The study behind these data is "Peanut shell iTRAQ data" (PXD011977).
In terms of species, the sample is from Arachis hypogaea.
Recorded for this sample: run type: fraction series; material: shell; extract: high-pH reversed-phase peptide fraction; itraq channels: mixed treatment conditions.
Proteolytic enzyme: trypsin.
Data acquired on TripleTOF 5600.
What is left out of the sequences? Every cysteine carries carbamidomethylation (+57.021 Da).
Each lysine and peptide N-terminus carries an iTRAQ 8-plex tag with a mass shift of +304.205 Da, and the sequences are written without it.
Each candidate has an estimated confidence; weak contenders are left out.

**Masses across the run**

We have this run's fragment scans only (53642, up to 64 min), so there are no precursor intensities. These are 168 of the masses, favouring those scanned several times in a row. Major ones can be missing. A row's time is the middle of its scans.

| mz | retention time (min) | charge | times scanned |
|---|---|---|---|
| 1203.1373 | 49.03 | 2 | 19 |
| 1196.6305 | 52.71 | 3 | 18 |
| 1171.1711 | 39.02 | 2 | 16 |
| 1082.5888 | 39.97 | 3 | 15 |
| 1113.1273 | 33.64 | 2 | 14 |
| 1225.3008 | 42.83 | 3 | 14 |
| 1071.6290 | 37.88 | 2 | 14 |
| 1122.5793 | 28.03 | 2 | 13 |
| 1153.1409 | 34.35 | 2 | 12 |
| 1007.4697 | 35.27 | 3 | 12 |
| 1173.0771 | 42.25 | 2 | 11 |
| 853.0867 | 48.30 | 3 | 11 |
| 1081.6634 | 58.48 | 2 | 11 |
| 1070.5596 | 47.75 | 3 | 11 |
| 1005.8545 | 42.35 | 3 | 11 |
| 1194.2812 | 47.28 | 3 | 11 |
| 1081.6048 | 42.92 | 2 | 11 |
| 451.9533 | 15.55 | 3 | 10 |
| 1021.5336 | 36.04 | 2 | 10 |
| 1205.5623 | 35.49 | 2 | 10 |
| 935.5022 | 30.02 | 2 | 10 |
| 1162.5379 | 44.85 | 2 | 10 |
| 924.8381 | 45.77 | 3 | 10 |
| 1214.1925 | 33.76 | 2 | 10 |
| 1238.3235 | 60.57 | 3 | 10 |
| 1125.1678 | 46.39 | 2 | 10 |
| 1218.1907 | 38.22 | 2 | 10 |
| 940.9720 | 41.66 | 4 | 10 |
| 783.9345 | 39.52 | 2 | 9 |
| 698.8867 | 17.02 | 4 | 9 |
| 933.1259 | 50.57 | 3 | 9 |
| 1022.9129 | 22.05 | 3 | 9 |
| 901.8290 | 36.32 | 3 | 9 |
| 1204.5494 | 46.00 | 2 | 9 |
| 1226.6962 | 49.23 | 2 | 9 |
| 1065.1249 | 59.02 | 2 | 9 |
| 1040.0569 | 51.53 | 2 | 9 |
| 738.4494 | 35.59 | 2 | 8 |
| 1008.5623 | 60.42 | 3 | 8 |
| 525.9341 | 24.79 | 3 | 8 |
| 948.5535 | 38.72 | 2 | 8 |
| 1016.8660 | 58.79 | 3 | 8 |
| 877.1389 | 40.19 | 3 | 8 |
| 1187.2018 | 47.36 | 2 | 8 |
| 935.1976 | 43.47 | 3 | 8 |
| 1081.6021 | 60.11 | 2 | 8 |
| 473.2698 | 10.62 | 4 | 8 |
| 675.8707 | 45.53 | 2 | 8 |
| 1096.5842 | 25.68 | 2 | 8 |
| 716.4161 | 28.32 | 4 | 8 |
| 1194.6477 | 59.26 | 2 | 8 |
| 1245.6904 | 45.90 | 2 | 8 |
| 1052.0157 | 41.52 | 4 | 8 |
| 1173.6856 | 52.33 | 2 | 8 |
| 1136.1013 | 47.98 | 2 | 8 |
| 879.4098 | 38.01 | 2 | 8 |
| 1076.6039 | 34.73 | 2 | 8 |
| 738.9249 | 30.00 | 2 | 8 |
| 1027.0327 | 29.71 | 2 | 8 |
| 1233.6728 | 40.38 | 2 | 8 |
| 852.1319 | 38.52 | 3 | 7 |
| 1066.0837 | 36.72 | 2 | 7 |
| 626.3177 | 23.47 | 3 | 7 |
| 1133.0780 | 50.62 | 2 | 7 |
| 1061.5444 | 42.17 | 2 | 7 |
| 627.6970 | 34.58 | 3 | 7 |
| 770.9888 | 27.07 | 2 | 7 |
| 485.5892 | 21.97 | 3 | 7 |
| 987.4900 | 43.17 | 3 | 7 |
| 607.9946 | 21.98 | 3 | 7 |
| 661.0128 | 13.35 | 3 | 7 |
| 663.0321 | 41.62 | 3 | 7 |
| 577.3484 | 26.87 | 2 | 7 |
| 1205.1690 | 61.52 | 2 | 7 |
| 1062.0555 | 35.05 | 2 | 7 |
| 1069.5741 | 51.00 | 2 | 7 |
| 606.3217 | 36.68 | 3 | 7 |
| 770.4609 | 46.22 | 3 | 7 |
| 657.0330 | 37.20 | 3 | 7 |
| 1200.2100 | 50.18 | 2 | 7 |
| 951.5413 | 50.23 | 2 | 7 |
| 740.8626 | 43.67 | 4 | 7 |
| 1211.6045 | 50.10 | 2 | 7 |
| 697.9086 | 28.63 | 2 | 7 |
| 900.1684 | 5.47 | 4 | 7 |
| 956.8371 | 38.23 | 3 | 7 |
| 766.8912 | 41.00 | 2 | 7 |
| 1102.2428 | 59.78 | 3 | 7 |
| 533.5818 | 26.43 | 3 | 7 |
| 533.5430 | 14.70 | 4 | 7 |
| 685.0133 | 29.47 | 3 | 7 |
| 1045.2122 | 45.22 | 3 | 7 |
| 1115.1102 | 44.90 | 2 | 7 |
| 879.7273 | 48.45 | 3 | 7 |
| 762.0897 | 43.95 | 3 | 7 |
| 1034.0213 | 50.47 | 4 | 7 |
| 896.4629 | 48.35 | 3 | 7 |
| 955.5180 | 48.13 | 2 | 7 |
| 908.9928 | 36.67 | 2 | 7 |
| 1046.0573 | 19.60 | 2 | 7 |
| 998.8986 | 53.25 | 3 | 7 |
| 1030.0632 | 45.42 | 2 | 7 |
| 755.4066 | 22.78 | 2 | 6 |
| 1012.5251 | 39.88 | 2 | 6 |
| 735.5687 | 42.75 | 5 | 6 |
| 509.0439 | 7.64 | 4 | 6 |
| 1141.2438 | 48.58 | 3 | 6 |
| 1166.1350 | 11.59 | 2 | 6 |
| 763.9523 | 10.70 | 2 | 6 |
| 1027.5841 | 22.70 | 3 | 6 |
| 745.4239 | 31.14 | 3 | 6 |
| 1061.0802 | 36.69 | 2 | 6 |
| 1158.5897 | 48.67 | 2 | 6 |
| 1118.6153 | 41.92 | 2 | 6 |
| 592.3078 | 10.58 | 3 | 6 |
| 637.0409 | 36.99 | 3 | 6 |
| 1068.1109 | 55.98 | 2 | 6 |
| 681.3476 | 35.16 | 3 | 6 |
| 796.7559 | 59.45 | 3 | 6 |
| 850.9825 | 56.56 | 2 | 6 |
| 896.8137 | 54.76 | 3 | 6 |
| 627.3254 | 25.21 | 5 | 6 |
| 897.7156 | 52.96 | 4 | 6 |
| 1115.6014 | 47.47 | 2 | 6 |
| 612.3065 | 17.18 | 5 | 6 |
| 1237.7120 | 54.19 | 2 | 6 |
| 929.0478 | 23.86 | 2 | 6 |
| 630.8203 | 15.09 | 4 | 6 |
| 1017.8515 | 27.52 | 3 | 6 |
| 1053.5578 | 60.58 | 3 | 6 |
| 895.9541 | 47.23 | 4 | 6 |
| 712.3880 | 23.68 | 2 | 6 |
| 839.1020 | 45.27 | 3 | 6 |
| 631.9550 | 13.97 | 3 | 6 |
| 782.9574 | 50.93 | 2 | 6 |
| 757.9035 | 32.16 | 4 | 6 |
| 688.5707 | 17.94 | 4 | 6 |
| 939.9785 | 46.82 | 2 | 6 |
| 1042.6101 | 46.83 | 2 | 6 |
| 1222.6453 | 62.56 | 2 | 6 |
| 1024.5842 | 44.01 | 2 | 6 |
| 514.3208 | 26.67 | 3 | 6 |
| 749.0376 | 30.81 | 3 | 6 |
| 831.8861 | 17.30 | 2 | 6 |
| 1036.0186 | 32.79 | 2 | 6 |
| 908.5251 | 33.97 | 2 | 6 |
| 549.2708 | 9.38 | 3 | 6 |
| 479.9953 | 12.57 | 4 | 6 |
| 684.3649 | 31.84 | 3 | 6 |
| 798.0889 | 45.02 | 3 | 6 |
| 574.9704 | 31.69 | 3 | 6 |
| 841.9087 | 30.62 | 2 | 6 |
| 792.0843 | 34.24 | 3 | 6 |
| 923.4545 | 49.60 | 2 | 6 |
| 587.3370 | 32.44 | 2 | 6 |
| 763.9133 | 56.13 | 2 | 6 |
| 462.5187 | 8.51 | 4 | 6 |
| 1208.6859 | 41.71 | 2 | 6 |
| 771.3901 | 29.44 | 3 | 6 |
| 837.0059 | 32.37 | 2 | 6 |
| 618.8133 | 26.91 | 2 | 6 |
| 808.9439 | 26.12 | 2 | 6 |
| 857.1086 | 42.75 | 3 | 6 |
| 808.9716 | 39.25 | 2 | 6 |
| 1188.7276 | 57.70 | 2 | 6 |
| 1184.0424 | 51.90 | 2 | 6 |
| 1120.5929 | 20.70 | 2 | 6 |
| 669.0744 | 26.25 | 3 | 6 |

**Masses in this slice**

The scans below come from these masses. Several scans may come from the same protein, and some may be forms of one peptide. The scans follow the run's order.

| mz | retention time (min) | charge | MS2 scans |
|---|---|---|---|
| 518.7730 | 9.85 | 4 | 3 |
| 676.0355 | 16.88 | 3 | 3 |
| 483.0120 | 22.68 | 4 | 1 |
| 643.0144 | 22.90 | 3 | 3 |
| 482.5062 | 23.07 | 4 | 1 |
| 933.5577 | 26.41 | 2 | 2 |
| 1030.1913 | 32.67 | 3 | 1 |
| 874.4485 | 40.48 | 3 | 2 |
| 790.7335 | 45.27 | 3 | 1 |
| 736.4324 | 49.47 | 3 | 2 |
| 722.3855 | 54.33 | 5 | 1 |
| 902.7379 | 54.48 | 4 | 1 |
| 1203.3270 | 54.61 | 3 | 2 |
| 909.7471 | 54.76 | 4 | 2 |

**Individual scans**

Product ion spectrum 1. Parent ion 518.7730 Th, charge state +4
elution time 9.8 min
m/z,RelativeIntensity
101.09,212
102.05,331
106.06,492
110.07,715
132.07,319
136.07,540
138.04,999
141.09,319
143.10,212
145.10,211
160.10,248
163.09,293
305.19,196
Peak identities: none made
ID: no reliable match

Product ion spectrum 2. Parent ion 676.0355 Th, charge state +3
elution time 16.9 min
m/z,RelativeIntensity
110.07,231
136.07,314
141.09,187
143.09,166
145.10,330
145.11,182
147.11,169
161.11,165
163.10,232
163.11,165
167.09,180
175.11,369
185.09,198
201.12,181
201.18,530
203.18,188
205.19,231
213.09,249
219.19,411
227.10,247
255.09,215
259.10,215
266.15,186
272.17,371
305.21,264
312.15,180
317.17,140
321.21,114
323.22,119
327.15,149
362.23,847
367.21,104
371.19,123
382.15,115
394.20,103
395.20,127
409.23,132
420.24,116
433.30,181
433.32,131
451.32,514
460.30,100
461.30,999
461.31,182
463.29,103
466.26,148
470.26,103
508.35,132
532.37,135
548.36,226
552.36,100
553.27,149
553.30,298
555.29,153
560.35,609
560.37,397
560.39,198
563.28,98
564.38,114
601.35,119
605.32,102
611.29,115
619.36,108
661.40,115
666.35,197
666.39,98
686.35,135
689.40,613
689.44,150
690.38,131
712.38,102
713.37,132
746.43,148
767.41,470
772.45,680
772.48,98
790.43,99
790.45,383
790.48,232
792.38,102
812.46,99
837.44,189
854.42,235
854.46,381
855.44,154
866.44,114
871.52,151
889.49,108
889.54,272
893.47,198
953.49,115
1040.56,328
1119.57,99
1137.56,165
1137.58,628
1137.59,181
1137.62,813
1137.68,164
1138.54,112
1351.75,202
Peak identities: 272.17: y2+ +PR; 409.23: y3+ +H; 466.26: y4+ +G; 553.27: y5+ +S; 767.41: y7+ +TL; 854.46: y8+ +S; 1040.56: y10+ +SV; 1137.59: y11+ +P; 362.23: b1+ +G; 461.30: b2+ +V; 560.37: b3+ +V; 689.40: b4+ +E; 790.45: b5+ +T; 889.54: b6+ +V; 837.44: y8-NH3+; 772.45: b5-H2O+; 871.52: b6-H2O+; 532.37: a3+; 371.19: internal PSVS; 395.20: internal LSGH; 110.07: imm(H); 305.21: intact tag
ID: GVVETVPSVSTLSGHPR [0.99]
Source protein: NADP-dependent oxidoreductase domain-containing protein (Ahy_A06g027506, A0A445CNX1)

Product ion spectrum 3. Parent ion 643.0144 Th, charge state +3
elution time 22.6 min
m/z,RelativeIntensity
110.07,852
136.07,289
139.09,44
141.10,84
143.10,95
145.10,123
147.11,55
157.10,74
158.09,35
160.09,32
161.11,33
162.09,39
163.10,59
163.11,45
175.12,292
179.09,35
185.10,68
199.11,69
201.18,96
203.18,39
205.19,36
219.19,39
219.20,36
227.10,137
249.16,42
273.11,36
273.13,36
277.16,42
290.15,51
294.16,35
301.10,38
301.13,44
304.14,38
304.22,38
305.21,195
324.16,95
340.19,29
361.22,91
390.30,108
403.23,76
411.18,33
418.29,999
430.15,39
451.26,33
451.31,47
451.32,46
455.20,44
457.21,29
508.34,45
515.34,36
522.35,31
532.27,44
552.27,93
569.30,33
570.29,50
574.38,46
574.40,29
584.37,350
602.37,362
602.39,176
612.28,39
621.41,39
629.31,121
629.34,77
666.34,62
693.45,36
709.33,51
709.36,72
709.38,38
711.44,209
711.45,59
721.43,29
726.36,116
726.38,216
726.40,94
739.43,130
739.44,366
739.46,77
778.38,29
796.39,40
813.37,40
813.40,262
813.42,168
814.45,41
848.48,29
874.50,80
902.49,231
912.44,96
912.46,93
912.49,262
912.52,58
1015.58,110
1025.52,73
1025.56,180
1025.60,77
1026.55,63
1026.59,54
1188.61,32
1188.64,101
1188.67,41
Peak identities: 175.12: y1+ +R; 290.15: y2+ +D; 403.23: y3+ +I; 532.27: y4+ +E; 629.31: y5+ +P; 726.38: y6+ +P; 813.40: y7+ +S; 912.49: y8+ +V; 1025.56: y9+ +L; 1188.64: y10+ +Y; 418.29: b1+ +L; 515.34: b2+ +P; 602.37: b3+ +S; 739.44: b4+ +H; 902.49: b5+ +Y; 1015.58: b6+ +L; 709.36: y6-NH3+; 796.39: y7-NH3+; 584.37: b3-H2O+; 721.43: b4-H2O+; 361.22: b4-H2O++; 390.30: a1+; 574.38: a3+; 711.44: a4+; 199.11: internal PE-CO; 227.10: internal PE; 249.16: internal YL-CO; 277.16: internal YL; 324.16: internal PPE; 411.18: internal SPPE; 552.27: internal PPEID; 110.07: imm(H); 136.07: imm(Y)
ID: LPSHYLVSPPEIDR [0.99]
Source protein: 2,3-bisphosphoglycerate-independent phosphoglycerate mutase (Ahy_A04g018609, A0A445DE35)

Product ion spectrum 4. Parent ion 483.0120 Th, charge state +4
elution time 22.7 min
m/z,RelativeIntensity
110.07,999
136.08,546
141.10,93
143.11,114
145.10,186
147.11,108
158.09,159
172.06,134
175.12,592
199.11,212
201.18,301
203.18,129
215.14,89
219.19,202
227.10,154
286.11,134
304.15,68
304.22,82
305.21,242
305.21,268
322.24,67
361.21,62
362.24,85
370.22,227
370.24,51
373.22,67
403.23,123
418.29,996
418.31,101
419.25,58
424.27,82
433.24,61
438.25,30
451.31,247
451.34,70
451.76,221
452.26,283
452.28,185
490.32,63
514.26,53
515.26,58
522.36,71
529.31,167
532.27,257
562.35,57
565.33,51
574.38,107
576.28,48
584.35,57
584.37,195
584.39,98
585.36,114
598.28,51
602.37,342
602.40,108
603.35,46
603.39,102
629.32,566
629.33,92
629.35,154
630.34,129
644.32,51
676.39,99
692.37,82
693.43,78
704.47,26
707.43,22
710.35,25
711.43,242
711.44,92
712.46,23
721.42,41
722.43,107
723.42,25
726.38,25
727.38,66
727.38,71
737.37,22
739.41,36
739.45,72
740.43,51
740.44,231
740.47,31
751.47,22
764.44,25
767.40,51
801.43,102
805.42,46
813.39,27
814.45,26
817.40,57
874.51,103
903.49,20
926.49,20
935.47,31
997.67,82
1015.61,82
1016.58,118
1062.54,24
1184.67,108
Peak identities: 175.12: y1+ +R; 403.23: y3+ +ID; 532.27: y4+ +E; 629.33: y5+ +P; 726.38: y6+ +P; 418.29: b1+ +L; 602.37: b3+ +PS; 739.45: b4+ +H; 370.22: b4++; 451.76: b5++ +Y; 1015.61: b6+ +L; 158.09: y1-NH3+; 514.26: y4-H2O+; 584.37: b3-H2O+; 721.42: b4-H2O+; 361.21: b4-H2O++; 574.38: a3+; 711.44: a4+; 110.07: imm(H); 136.08: imm(Y); 305.21: intact tag; 452.26: b5++ M+1; 515.26: y4-H2O+ M+1; 727.38: y6+ M+1; 727.38: y6+ M+1
ID: LPSHYLVSPPEIDR via the M+2 peak [0.99]
Source protein: 2,3-bisphosphoglycerate-independent phosphoglycerate mutase (Ahy_A04g018609, A0A445DE35)

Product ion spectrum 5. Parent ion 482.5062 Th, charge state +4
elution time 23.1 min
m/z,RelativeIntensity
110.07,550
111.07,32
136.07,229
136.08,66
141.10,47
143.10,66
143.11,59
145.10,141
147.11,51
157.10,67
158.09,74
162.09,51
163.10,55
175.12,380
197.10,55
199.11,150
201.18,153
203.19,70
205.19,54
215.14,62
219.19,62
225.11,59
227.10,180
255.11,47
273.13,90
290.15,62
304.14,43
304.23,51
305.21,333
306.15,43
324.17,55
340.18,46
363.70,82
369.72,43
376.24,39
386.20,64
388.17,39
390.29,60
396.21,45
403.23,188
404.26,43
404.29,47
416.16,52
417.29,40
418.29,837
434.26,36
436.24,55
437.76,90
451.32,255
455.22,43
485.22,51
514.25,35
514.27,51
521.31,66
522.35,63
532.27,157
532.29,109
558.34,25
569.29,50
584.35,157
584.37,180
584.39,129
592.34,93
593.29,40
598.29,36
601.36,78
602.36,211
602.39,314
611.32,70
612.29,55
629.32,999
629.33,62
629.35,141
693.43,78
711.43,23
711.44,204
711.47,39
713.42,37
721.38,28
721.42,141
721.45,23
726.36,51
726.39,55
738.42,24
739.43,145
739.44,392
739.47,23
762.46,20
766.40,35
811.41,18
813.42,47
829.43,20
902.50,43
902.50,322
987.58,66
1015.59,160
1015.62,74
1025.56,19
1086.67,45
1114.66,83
Same neutral mass as scan 3, at another charge and at about the same time. Shared peaks include scan 3's b6+, y1+, y3+, y4+, y5+, y6+, y7+ and y9+.
Peak identities: 175.12: y1+ +R; 403.23: y3+ +ID; 532.27: y4+ +E; 629.32: y5+ +P; 726.39: y6+ +P; 363.70: y6++; 813.42: y7+ +S; 1025.56: y9+ +LV; 418.29: b1+ +L; 602.39: b3+ +PS; 739.44: b4+ +H; 902.50: b5+ +Y; 1015.59: b6+ +L; 1114.66: b7+ +V; 601.36: b8++ +S; 158.09: y1-NH3+; 386.20: y3-NH3+; 514.27: y4-H2O+; 611.32: y5-H2O+; 612.29: y5-NH3+; 584.37: b3-H2O+; 721.42: b4-H2O+; 592.34: b8-H2O++; 711.44: a4+; 1086.67: a7+; 199.11: internal PE-CO; 227.10: internal PE; 485.22: internal PSHY; 110.07: imm(H); 136.07: imm(Y); 305.21: intact tag
ID: LPSHYLVSPPEIDR [0.99]
Source protein: 2,3-bisphosphoglycerate-independent phosphoglycerate mutase (Ahy_A04g018609, A0A445DE35)

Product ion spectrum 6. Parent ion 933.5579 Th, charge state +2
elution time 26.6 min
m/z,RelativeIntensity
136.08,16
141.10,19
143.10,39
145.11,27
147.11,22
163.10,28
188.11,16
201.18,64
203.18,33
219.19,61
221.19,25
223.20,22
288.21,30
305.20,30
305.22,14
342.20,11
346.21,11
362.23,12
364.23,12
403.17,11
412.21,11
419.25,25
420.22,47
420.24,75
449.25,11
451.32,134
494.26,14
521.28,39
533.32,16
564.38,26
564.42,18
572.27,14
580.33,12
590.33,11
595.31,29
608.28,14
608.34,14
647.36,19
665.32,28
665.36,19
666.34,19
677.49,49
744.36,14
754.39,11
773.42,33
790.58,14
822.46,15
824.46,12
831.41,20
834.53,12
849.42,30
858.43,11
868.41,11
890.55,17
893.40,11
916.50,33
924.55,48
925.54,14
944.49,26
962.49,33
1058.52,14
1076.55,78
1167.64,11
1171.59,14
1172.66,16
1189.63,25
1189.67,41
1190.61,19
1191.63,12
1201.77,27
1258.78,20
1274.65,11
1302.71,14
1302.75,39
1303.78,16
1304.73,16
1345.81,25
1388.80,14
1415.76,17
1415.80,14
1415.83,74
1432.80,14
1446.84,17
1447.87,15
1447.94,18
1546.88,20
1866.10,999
Peak identities: 451.32: y1+ +K; 677.49: y3+ +LI; 790.58: y4+ +I; 1201.77: y8+; 1258.78: y9+ +G; 1345.81: y10+ +S; 420.24: b1+ +D; 521.28: b2+ +T; 849.42: b6+; 962.49: b7+ +L; 1076.55: b8+ +N; 1189.63: b9+ +I; 1302.71: b10+ +L; 1415.80: b11+ +I; 831.41: b6-H2O+; 944.49: b7-H2O+; 1058.52: b8-H2O+; 580.33: a3+; 924.55: parent-H2O++; 1866.10: parent+
ID: DTSGPSLNILIK [0.99]
Source protein: H(+)-exporting diphosphatase (Ahy_A09g046664, A0A445BQJ6)

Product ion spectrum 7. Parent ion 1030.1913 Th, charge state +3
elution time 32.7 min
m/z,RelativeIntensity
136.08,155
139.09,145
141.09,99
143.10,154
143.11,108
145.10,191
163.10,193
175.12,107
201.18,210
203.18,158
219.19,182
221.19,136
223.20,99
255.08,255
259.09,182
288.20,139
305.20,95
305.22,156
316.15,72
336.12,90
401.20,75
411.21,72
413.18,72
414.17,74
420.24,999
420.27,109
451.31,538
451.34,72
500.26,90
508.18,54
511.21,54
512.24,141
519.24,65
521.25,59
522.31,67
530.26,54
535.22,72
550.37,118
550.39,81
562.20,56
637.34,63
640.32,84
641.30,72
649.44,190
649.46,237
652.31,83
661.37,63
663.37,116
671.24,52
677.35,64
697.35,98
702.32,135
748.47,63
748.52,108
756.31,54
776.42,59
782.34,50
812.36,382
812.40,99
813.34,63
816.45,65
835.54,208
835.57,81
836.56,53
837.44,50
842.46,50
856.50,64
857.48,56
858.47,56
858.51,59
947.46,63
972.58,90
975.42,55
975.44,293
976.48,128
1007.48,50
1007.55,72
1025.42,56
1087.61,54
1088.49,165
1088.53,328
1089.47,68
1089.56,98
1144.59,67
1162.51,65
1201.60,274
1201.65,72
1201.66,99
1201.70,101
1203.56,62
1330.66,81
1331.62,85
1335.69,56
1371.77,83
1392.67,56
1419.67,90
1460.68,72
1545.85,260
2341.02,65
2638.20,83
Peak identities: 451.31: y1+ +K; 550.39: y2+ +V; 649.46: y3+ +V; 748.52: y4+ +V; 835.54: y5+ +S; 1087.61: y7+ +DH; 1201.70: y8+ +N; 1371.77: y10+ +GI; 420.24: b1+ +N(deam); 640.32: b3+ +GY; 697.35: b4+ +G; 812.36: b5+ +D; 975.44: b6+ +Y; 1088.53: b7+ +L; 1201.60: b8+ +I; 1330.66: b9+ +E; 2341.02: b18+; 2638.20: b21+ +VVV; 1162.51: b18-NH3++; 336.12: internal YGD; 136.08: imm(Y)
ID: N(deam)GYGDYLIEEEEGINDHSVVVK [0.99]
Source protein: H(+)-exporting diphosphatase (Ahy_A09g046664, A0A445BQJ6)

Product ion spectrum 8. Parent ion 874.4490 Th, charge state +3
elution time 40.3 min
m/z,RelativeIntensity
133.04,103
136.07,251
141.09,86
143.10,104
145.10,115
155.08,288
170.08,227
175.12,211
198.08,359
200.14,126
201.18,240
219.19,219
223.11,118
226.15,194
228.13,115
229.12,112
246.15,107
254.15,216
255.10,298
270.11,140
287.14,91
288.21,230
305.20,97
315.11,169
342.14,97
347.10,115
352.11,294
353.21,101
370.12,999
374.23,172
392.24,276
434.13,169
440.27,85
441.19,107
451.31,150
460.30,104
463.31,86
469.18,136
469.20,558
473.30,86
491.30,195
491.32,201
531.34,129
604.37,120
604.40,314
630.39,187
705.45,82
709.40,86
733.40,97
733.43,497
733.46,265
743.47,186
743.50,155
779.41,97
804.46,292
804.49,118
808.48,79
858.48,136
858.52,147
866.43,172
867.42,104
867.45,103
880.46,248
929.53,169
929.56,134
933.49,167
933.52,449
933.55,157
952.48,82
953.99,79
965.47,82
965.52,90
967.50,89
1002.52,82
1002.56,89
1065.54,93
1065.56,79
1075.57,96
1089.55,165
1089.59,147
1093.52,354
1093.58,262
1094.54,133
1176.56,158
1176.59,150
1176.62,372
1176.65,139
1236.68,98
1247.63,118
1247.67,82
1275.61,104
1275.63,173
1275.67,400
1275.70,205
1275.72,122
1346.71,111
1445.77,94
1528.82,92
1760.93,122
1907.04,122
Peak identities: 175.12: y1+ +R; 246.15: y2+ +A; 630.39: y6+; 743.47: y7+ +I; 858.52: y8+ +D; 929.53: y9+ +A; 1089.55: y10+ +C; 1176.62: y11+ +S; 1275.67: y12+ +V; 1528.82: y15+ +PGV; 392.24: b1+ +S; 491.32: b2+ +V; 604.40: b3+ +L; 733.43: b4+ +E; 804.49: b5+ +A; 933.52: b6+ +E; 1247.63: b9+ +CPG; 1346.71: b10+ +V; 1445.77: b11+ +V; 473.30: b2-H2O+; 463.31: a2+; 705.45: a4+; 315.11: internal CPG; 434.13: internal SCAD; 133.04: imm(C(cam))
ID: SVLEAECPGVVSCADIVALTAR [0.99]
Source protein: Peroxidase (Ahy_A03g015616, A0A445E0U7)

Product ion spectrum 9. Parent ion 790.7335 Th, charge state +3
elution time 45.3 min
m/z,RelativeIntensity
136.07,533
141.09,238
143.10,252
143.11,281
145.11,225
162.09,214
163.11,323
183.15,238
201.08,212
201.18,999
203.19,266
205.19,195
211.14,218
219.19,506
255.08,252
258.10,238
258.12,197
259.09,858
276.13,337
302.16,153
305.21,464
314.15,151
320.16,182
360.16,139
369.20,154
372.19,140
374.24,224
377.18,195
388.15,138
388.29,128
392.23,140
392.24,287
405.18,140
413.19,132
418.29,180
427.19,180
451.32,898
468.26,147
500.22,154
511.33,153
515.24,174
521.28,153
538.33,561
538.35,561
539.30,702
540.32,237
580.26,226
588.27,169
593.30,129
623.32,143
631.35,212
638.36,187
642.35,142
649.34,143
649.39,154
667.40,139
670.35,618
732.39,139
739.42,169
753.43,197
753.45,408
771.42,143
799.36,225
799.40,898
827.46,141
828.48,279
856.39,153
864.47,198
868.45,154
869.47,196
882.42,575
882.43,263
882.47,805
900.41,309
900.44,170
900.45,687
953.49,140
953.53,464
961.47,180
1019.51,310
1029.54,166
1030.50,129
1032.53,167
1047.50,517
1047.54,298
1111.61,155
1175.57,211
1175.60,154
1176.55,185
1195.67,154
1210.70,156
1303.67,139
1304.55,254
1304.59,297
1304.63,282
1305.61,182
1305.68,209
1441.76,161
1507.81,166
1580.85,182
Peak identities: 451.32: y1+ +K; 538.35: y2+ +S; 753.45: y4+ +SQ; 882.47: y5+ +E; 953.53: y6+ +A; 392.24: b1+ +S; 670.35: b3+ +FM; 799.40: b4+ +E; 900.44: b5+ +T; 1047.50: b6+ +F; 1175.57: b7+ +Q; 1304.63: b8+ +E; 649.39: y3-NH3+; 864.47: y5-H2O+; 468.26: y6-H2O++; 1305.68: y9-H2O+; 882.43: b5-H2O+; 642.35: a3+; 1019.51: a6+; 405.18: internal FQE; 305.21: intact tag
ID: SFMETFQEIAESQSK [0.99]
Source protein: RanBD1 domain-containing protein (Ahy_A05g021797, A0A445CYJ3)

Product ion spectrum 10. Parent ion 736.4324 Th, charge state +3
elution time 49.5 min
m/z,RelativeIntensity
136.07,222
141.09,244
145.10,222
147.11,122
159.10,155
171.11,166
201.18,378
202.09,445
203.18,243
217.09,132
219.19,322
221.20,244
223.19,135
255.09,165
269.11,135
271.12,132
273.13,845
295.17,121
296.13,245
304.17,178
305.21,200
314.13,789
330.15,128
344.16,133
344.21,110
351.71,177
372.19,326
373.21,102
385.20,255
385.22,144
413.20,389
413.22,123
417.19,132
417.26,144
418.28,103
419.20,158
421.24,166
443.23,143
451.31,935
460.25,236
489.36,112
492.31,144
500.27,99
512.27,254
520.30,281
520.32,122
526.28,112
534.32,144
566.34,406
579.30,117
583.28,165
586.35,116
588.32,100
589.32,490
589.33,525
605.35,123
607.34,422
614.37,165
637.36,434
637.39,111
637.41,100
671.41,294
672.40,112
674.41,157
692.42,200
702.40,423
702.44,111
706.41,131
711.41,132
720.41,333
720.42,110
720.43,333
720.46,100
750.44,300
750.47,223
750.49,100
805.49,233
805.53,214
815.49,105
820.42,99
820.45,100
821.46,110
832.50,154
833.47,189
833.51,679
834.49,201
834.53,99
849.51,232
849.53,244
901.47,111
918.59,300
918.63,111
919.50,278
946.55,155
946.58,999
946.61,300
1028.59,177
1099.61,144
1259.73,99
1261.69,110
Peak identities: 451.31: y1+ +K; 671.41: y3+ +GY; 534.32: b3+ +TGA; 605.35: b4+ +A; 706.41: b5+ +T; 820.45: b6+ +N; 919.50: b7+ +V; 136.07: imm(Y)
ID: TGAATNVIFGLALGYK via the M+3 peak [0.25]
Source protein: H(+)-exporting diphosphatase (Ahy_A09g046664, A0A445BQJ6), if the peptide is right

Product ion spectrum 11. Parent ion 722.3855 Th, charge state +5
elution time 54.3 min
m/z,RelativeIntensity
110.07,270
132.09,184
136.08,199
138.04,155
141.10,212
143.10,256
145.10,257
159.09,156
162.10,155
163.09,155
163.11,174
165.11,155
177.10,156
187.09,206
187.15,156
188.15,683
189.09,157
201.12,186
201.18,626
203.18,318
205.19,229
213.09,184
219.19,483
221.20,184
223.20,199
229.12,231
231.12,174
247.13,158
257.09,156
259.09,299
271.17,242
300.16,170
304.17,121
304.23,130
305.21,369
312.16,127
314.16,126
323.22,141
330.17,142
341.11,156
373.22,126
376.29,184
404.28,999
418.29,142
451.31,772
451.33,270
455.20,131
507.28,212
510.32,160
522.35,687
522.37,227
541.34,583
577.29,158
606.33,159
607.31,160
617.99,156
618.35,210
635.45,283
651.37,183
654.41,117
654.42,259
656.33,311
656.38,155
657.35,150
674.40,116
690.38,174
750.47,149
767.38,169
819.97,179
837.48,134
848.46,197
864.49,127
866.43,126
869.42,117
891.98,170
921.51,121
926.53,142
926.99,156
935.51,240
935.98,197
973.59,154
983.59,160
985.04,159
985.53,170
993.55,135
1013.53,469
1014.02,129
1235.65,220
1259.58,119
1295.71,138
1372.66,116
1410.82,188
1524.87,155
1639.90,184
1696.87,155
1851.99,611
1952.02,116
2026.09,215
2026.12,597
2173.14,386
Peak identities: 522.35: y2+ +AK; 635.45: y3+ +L; 750.47: y4+ +D; 993.55: y6+ +EN; 1639.90: y12+; 985.53: y16++; 404.28: b1+ +V; 541.34: b2+ +H; 271.17: b2++; 654.42: b3+ +I; 983.59: b6+ +LTD; 656.38: b9++ +GRD; 1410.82: b10+ +V; 819.97: b12++ +LD; 848.46: b13++ +G; 891.98: b14++ +S; 935.51: b15++ +S; 985.04: b16++ +V; 2026.09: b17+ +G; 1013.53: b17++; 2173.14: b18+ +F; 1851.99: b15-H2O+; 926.99: b15-NH3++; 1952.02: b16-NH3+; 376.29: a1+; 304.17: internal VGF; 110.07: imm(H); 305.21: intact tag
ID: VHILTDGRDVLDGSSVGFVETLENDLAK [0.99]
Source protein: 2,3-bisphosphoglycerate-independent phosphoglycerate mutase (Ahy_A04g018609, A0A445DE35)

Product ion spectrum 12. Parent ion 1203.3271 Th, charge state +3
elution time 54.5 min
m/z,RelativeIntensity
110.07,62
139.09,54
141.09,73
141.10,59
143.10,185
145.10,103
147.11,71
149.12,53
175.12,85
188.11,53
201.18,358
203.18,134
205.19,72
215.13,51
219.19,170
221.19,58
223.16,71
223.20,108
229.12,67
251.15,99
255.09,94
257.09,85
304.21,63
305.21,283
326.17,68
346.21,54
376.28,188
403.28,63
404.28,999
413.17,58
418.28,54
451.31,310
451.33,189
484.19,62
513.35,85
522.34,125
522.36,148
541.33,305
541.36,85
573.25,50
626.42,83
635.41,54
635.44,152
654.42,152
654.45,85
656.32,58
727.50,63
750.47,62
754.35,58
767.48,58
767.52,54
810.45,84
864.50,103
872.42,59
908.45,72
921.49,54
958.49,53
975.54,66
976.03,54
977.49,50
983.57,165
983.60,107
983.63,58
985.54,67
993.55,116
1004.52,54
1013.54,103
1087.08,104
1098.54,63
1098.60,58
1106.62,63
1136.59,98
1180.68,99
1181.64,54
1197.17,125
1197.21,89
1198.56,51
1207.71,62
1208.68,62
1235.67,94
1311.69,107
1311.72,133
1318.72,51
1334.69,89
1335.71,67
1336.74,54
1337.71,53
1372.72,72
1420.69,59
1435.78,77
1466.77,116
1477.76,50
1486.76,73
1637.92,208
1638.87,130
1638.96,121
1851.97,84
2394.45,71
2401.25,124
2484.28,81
The same neutral mass as scan 11, in a different charge state and at about the same time. The peaks in common include that scan's b2+, b3+, b17++, y2+, y3+, y4+, y6+ and y16++.
Peak identities: 522.36: y2+ +AK; 635.44: y3+ +L; 750.47: y4+ +D; 864.50: y5+ +N; 993.55: y6+ +E; 1106.62: y7+ +L; 1207.71: y8+ +T; 1336.74: y9+ +E; 1435.78: y10+ +V; 985.54: y16++; 1477.76: y25++; 404.28: b1+ +V; 541.33: b2+ +H; 654.42: b3+ +I; 983.57: b6+ +LTD; 1311.72: b9+ +GRD; 1013.54: b17++; 1087.08: b18++ +F; 2401.25: b20+ +VE; 1372.72: b23++ +TLE; 975.54: y6-H2O+; 1318.72: y9-H2O+; 1851.97: b15-H2O+; 976.03: b16-H2O++; 2484.28: b21-H2O+; 376.28: a1+; 513.35: a2+; 626.42: a3+; 110.07: imm(H); 305.21: intact tag
ID: VHILTDGRDVLDGSSVGFVETLENDLAK [0.99]
Source protein: 2,3-bisphosphoglycerate-independent phosphoglycerate mutase (Ahy_A04g018609, A0A445DE35)

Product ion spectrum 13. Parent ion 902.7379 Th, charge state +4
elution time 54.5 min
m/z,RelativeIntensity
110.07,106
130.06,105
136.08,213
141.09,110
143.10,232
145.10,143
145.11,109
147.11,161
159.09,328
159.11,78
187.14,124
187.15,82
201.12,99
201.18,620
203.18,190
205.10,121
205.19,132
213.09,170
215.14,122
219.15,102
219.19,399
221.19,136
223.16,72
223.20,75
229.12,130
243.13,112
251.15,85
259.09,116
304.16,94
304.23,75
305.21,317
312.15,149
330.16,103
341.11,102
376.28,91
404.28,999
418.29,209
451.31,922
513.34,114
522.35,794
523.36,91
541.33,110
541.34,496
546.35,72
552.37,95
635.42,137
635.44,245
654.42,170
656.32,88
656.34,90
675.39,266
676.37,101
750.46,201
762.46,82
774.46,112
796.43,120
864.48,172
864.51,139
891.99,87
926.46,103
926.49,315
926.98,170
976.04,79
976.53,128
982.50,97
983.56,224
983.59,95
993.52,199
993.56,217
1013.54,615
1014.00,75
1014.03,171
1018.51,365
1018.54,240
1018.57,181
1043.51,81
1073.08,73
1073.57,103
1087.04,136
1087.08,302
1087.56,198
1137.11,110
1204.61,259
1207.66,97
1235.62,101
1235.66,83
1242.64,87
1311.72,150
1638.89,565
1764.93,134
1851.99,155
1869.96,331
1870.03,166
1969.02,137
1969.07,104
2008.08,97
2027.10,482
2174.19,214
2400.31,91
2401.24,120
Same neutral mass as scan 11, in a different charge state and at about the same time. Recurring here: that scan's b3+, b6+, b14++, b17++, y2+, y3+, y4+ and y6+.
Peak identities: 451.31: y1+ +K; 522.35: y2+ +A; 635.44: y3+ +L; 750.46: y4+ +D; 864.51: y5+ +N; 993.56: y6+ +E; 1207.66: y8+ +TL; 404.28: b1+ +V; 541.34: b2+ +H; 654.42: b3+ +I; 983.59: b6+ +LTD; 1311.72: b9+ +GRD; 762.46: b11++ +VL; 1638.89: b12+ +D; 891.99: b14++ +GS; 1870.03: b15+ +S; 1969.07: b16+ +V; 1013.54: b17++ +G; 1087.08: b18++ +F; 2401.24: b20+ +VE; 976.53: y6-NH3+; 1764.93: b14-H2O+; 1851.99: b15-H2O+; 926.49: b15-H2O++; 926.98: b15-NH3++; 976.04: b16-H2O++; 2008.08: b17-H2O+; 1242.64: b21-H2O++; 376.28: a1+; 513.34: a2+; 205.10: internal GF; 215.14: internal LT; 229.12: internal LD; 243.13: internal LE; 251.15: internal HI; 304.16: internal VGF; 110.07: imm(H)
ID: VHILTDGRDVLDGSSVGFVETLENDLAK [0.99]
Source protein: 2,3-bisphosphoglycerate-independent phosphoglycerate mutase (Ahy_A04g018609, A0A445DE35)

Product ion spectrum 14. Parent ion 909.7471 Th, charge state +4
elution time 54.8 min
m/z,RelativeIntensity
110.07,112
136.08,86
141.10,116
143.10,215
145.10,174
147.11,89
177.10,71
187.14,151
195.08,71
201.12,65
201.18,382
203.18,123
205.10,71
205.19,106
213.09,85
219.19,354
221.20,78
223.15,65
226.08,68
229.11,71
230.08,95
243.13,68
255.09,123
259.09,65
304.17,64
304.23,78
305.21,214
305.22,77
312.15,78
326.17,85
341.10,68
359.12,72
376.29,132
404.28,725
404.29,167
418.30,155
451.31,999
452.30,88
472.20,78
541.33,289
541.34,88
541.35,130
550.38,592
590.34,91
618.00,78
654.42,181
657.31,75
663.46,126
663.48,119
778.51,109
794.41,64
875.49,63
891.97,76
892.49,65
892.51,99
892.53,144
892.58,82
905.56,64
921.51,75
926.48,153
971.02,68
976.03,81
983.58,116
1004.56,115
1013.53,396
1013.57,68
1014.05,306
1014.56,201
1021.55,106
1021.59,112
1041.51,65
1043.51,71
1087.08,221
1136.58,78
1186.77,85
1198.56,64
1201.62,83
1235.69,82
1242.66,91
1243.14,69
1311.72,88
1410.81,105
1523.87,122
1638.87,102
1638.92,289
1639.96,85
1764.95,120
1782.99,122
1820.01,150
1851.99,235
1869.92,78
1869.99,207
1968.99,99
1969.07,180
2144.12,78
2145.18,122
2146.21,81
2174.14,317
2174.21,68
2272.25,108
Peak identities: 451.31: y1+ +K; 550.38: y2+ +V; 663.48: y3+ +L; 778.51: y4+ +D; 892.53: y5+ +N; 1021.59: y6+ +E; 971.02: y15++; 404.28: b1+ +V; 541.34: b2+ +H; 654.42: b3+ +I; 983.58: b6+ +LTD; 1311.72: b9+ +GRD; 1410.81: b10+ +V; 1523.87: b11+ +L; 1638.92: b12+ +D; 1782.99: b14+ +GS; 1869.99: b15+ +S; 1969.07: b16+ +V; 1013.53: b17++ +G; 1087.08: b18++ +F; 2272.25: b19+ +V; 1004.56: y6-NH3+; 875.49: y13-NH3++; 590.34: b8-NH3++; 1764.95: b14-H2O+; 1851.99: b15-H2O+; 976.03: b16-H2O++; 1242.66: b21-H2O++; 1243.14: b21-NH3++; 376.29: a1+; 177.10: internal GF-CO; 205.10: internal GF; 230.08: internal ND; 243.13: internal LE; 304.17: internal VGF; 359.12: internal END; 472.20: internal LEND; 110.07: imm(H)
ID: VHILTDGRDVLDGSSVGFVETLENDLVK [0.99]
Source protein: a variant or close relative of 2,3-bisphosphoglycerate-independent phosphoglycerate mutase (Ahy_A04g018609, A0A445DE35)

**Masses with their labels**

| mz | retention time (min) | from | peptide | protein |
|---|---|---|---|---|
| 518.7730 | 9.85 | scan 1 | unknown | - |
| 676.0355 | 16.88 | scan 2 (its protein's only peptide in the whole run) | GVVETVPSVSTLSGHPR | NADP-dependent oxidoreductase domain-containing protein (A0A445CNX1) (rests on one peptide) |
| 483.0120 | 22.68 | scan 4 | LPSHYLVSPPEIDR via the M+2 peak | 2,3-bisphosphoglycerate-independent phosphoglycerate mutase (A0A445DE35) |
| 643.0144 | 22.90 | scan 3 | LPSHYLVSPPEIDR | 2,3-bisphosphoglycerate-independent phosphoglycerate mutase (A0A445DE35) |
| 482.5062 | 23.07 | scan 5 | LPSHYLVSPPEIDR | 2,3-bisphosphoglycerate-independent phosphoglycerate mutase (A0A445DE35) |
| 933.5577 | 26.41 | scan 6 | DTSGPSLNILIK | H(+)-exporting diphosphatase (A0A445BQJ6) |
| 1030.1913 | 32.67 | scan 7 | N(deam)GYGDYLIEEEEGINDHSVVVK | H(+)-exporting diphosphatase (A0A445BQJ6) |
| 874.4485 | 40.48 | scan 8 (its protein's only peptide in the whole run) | SVLEAECPGVVSCADIVALTAR | Peroxidase (A0A445E0U7) (rests on one peptide) |
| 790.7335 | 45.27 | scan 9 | SFMETFQEIAESQSK | RanBD1 domain-containing protein (A0A445CYJ3) |
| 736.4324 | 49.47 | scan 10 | TGAATNVIFGLALGYK via the M+3 peak (only a guess) | H(+)-exporting diphosphatase (A0A445BQJ6), if the peptide is right |
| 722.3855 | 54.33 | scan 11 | VHILTDGRDVLDGSSVGFVETLENDLAK | 2,3-bisphosphoglycerate-independent phosphoglycerate mutase (A0A445DE35) |
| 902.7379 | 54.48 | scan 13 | VHILTDGRDVLDGSSVGFVETLENDLAK | 2,3-bisphosphoglycerate-independent phosphoglycerate mutase (A0A445DE35) |
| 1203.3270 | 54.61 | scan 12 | VHILTDGRDVLDGSSVGFVETLENDLAK | 2,3-bisphosphoglycerate-independent phosphoglycerate mutase (A0A445DE35) |
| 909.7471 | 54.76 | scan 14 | VHILTDGRDVLDGSSVGFVETLENDLVK | a variant or close relative of 2,3-bisphosphoglycerate-independent phosphoglycerate mutase (A0A445DE35) |

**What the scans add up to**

- Scans 3, 4, 5, 11, 12, 13 and 14: 3 peptides of 2,3-bisphosphoglycerate-independent phosphoglycerate mutase (Ahy_A04g018609, A0A445DE35) or of its close relatives.
- Scans 6 and 7: 2 peptides of H(+)-exporting diphosphatase (Ahy_A09g046664, A0A445BQJ6). These scans cover residues 58-79 and 737-748 of its 772 residues. Scan 10 may belong here too.